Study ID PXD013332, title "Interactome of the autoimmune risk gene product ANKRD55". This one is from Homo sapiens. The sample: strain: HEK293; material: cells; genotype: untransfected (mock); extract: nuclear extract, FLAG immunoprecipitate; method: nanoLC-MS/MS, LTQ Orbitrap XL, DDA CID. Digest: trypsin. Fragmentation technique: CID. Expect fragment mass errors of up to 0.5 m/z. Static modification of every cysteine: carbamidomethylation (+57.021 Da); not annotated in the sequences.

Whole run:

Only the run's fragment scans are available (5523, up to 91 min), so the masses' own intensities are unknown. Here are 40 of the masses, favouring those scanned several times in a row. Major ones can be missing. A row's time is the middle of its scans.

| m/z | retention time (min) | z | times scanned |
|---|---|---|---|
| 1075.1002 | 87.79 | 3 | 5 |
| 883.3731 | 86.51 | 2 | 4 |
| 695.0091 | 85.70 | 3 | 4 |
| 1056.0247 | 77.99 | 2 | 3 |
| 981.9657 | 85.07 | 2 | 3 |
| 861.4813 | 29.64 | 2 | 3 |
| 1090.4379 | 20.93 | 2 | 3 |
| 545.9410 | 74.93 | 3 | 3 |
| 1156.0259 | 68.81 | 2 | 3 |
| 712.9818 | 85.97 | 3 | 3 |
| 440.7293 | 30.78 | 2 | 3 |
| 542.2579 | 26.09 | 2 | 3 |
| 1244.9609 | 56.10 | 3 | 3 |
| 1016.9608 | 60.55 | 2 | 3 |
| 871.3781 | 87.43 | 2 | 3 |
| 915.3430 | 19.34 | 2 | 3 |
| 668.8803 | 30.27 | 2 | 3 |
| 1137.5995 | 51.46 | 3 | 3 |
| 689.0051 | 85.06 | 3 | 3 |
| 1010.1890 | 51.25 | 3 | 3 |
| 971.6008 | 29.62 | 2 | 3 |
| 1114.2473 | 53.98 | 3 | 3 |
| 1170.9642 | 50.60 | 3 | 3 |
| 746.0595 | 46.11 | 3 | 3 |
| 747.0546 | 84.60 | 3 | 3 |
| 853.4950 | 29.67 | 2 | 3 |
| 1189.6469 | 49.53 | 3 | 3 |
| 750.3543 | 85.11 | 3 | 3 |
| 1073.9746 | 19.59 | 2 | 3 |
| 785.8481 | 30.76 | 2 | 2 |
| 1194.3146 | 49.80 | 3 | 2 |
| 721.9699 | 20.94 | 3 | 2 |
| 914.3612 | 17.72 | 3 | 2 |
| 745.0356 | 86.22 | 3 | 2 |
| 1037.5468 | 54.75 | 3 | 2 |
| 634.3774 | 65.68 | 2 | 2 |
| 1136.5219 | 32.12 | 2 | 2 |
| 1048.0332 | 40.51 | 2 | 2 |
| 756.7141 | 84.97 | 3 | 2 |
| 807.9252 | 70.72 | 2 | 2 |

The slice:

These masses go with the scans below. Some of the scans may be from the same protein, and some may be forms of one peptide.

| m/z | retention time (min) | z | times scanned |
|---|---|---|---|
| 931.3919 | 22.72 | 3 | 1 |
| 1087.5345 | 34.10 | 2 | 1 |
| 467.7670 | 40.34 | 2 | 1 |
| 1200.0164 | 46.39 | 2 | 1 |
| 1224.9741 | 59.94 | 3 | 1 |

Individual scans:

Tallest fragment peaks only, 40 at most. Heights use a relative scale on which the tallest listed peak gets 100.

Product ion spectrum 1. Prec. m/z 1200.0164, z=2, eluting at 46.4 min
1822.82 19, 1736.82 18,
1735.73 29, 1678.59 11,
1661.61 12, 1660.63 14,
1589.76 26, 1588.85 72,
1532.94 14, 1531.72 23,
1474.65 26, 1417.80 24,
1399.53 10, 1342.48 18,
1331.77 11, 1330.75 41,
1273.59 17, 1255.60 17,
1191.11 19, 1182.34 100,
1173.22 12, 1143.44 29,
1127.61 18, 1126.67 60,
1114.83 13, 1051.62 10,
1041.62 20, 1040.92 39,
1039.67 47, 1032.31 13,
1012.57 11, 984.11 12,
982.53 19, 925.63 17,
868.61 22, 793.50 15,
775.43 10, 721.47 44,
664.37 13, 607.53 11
Candidates: {"GGGFGGGSSFGGGSGFSGGGFGGGGFGGGR": "high, 99%"}
From: Keratin, type II cytoskeletal 2 epidermal (KRT2, P35908) (or a close relative), a common contaminant
Assignments: y7 607.53, b9 or y8 664.37, y9 721.47, b10-H2O 793.50, y10 or b11 868.61, y11 or b12 925.63, b13 or y12 982.53, y24++ 984.11, y25++ 1012.57, y26-H2O++ 1032.31, y13 1039.67, a14 1041.62, b14-H2O 1051.62, y27++ 1114.83, y14 or b15 1126.67, y28++ 1143.44, parent-H2O++ 1191.11, b16-H2O or y15-H2O 1255.60, b16 or y15 1273.59, y16 1330.75, y16 iso1 1331.77, y17 or b18 1417.80, b19 or y18 1474.65, y19 or b20 1531.72, y20 1588.85, y20 iso1 1589.76, b21 1678.59, b22 or y21 1735.73, y22 1822.82

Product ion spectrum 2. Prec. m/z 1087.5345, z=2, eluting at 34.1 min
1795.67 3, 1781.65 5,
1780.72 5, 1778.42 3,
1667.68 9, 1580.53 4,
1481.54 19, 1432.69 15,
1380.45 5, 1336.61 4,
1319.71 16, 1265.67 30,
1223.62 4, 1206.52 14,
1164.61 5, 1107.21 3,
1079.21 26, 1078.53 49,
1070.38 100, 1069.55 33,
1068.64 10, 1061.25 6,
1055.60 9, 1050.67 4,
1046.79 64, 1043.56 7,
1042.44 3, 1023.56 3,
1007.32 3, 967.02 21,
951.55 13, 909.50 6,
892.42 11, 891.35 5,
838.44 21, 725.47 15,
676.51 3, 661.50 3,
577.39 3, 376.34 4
Candidates: {"QIHQSVTDTNVILSM[+15.9949]DNSR": "high, 99%"}
From: Keratin, type II cytoskeletal 2 epidermal (KRT2, P35908) (or a close relative), a common contaminant
Assignments: y3 376.34, b5-NH3 577.39, b6-NH3 676.51, y6 or b13++ 725.47, y7 838.44, b8-NH3 892.42, b8 909.50, y8 951.55, y17++ 967.02, y18++ 1023.56, y9 1050.67, parent-H2O++ 1078.53, y10 1164.61, b11-NH3 1206.52, b11 1223.62, y11 1265.67, b12-NH3 1319.71, b12 1336.61, b13-NH3 1432.69, y13 1481.54, y15 1667.68

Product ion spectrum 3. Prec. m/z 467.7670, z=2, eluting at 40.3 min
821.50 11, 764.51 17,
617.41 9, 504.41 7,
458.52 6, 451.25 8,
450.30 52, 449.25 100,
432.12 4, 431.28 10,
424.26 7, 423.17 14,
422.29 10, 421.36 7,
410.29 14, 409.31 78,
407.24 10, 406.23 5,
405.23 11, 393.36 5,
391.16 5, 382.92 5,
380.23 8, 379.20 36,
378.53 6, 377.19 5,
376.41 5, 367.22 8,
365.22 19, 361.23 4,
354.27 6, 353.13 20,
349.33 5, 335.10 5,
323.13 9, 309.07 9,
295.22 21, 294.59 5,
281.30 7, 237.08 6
Candidates: no peptide assigned

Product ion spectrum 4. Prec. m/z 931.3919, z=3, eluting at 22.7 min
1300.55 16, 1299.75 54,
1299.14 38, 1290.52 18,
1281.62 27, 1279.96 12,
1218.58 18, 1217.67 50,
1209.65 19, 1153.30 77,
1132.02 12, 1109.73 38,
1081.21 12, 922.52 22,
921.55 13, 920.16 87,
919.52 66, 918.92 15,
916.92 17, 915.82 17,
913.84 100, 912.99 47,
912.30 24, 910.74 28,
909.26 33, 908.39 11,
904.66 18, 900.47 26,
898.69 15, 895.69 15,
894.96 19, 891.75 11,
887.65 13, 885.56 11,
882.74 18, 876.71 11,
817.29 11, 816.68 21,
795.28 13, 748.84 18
Candidates: {"GHYESGSGQTSGFGQ[+0.9840]HESGSGQSSGYSK selected as M+1": "low, 50%", "GHYESGSGQTSGFGQHESGSGQ[+0.9840]SSGYSK selected as M+1": "very low, 15%", "another sequence or form": "very low, 35%"}
From: Hornerin (HRNR, Q86YZ3), a common contaminant, if the peptide is right
Assignments, assuming the first: y15++ 748.84, y8-H2O 795.28, y9 900.47, y27+++ 912.30, y22++ 1081.21, y23++ 1109.73, y24++ 1153.30, y25++ 1217.67, b26++ 1279.96, y26++ 1299.14

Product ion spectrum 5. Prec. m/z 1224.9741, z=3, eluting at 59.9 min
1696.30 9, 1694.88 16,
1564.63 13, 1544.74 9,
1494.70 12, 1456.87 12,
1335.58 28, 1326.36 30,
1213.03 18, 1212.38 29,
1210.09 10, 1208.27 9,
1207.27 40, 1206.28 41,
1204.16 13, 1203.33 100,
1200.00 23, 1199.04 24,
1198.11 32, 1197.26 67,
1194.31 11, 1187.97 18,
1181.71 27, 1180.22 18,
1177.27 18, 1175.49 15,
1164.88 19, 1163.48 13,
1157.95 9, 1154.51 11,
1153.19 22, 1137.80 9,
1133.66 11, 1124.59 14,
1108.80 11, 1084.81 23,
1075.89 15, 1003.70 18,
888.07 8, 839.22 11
Candidates: not identified

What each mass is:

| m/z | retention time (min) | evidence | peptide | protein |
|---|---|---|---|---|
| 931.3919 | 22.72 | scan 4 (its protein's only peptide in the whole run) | GHYESGSGQTSGFGQ[+0.9840]HESGSGQSSGYSK selected as M+1 (uncertain) | HRNR, a contaminant, if the peptide is right (rests on one peptide) |
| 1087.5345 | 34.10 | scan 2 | QIHQSVTDTNVILSM[+15.9949]DNSR | KRT2 (or a close relative), a contaminant |
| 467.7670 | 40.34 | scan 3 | unlabelled | - |
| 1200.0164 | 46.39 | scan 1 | GGGFGGGSSFGGGSGFSGGGFGGGGFGGGR | KRT2 (or a close relative), a contaminant |
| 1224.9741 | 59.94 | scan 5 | unlabelled | - |

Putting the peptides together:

- Scans 1 and 2: 2 peptides of Keratin, type II cytoskeletal 2 epidermal (KRT2, P35908), a common contaminant. These scans cover residues 93-122 and 323-341 of its 639 residues.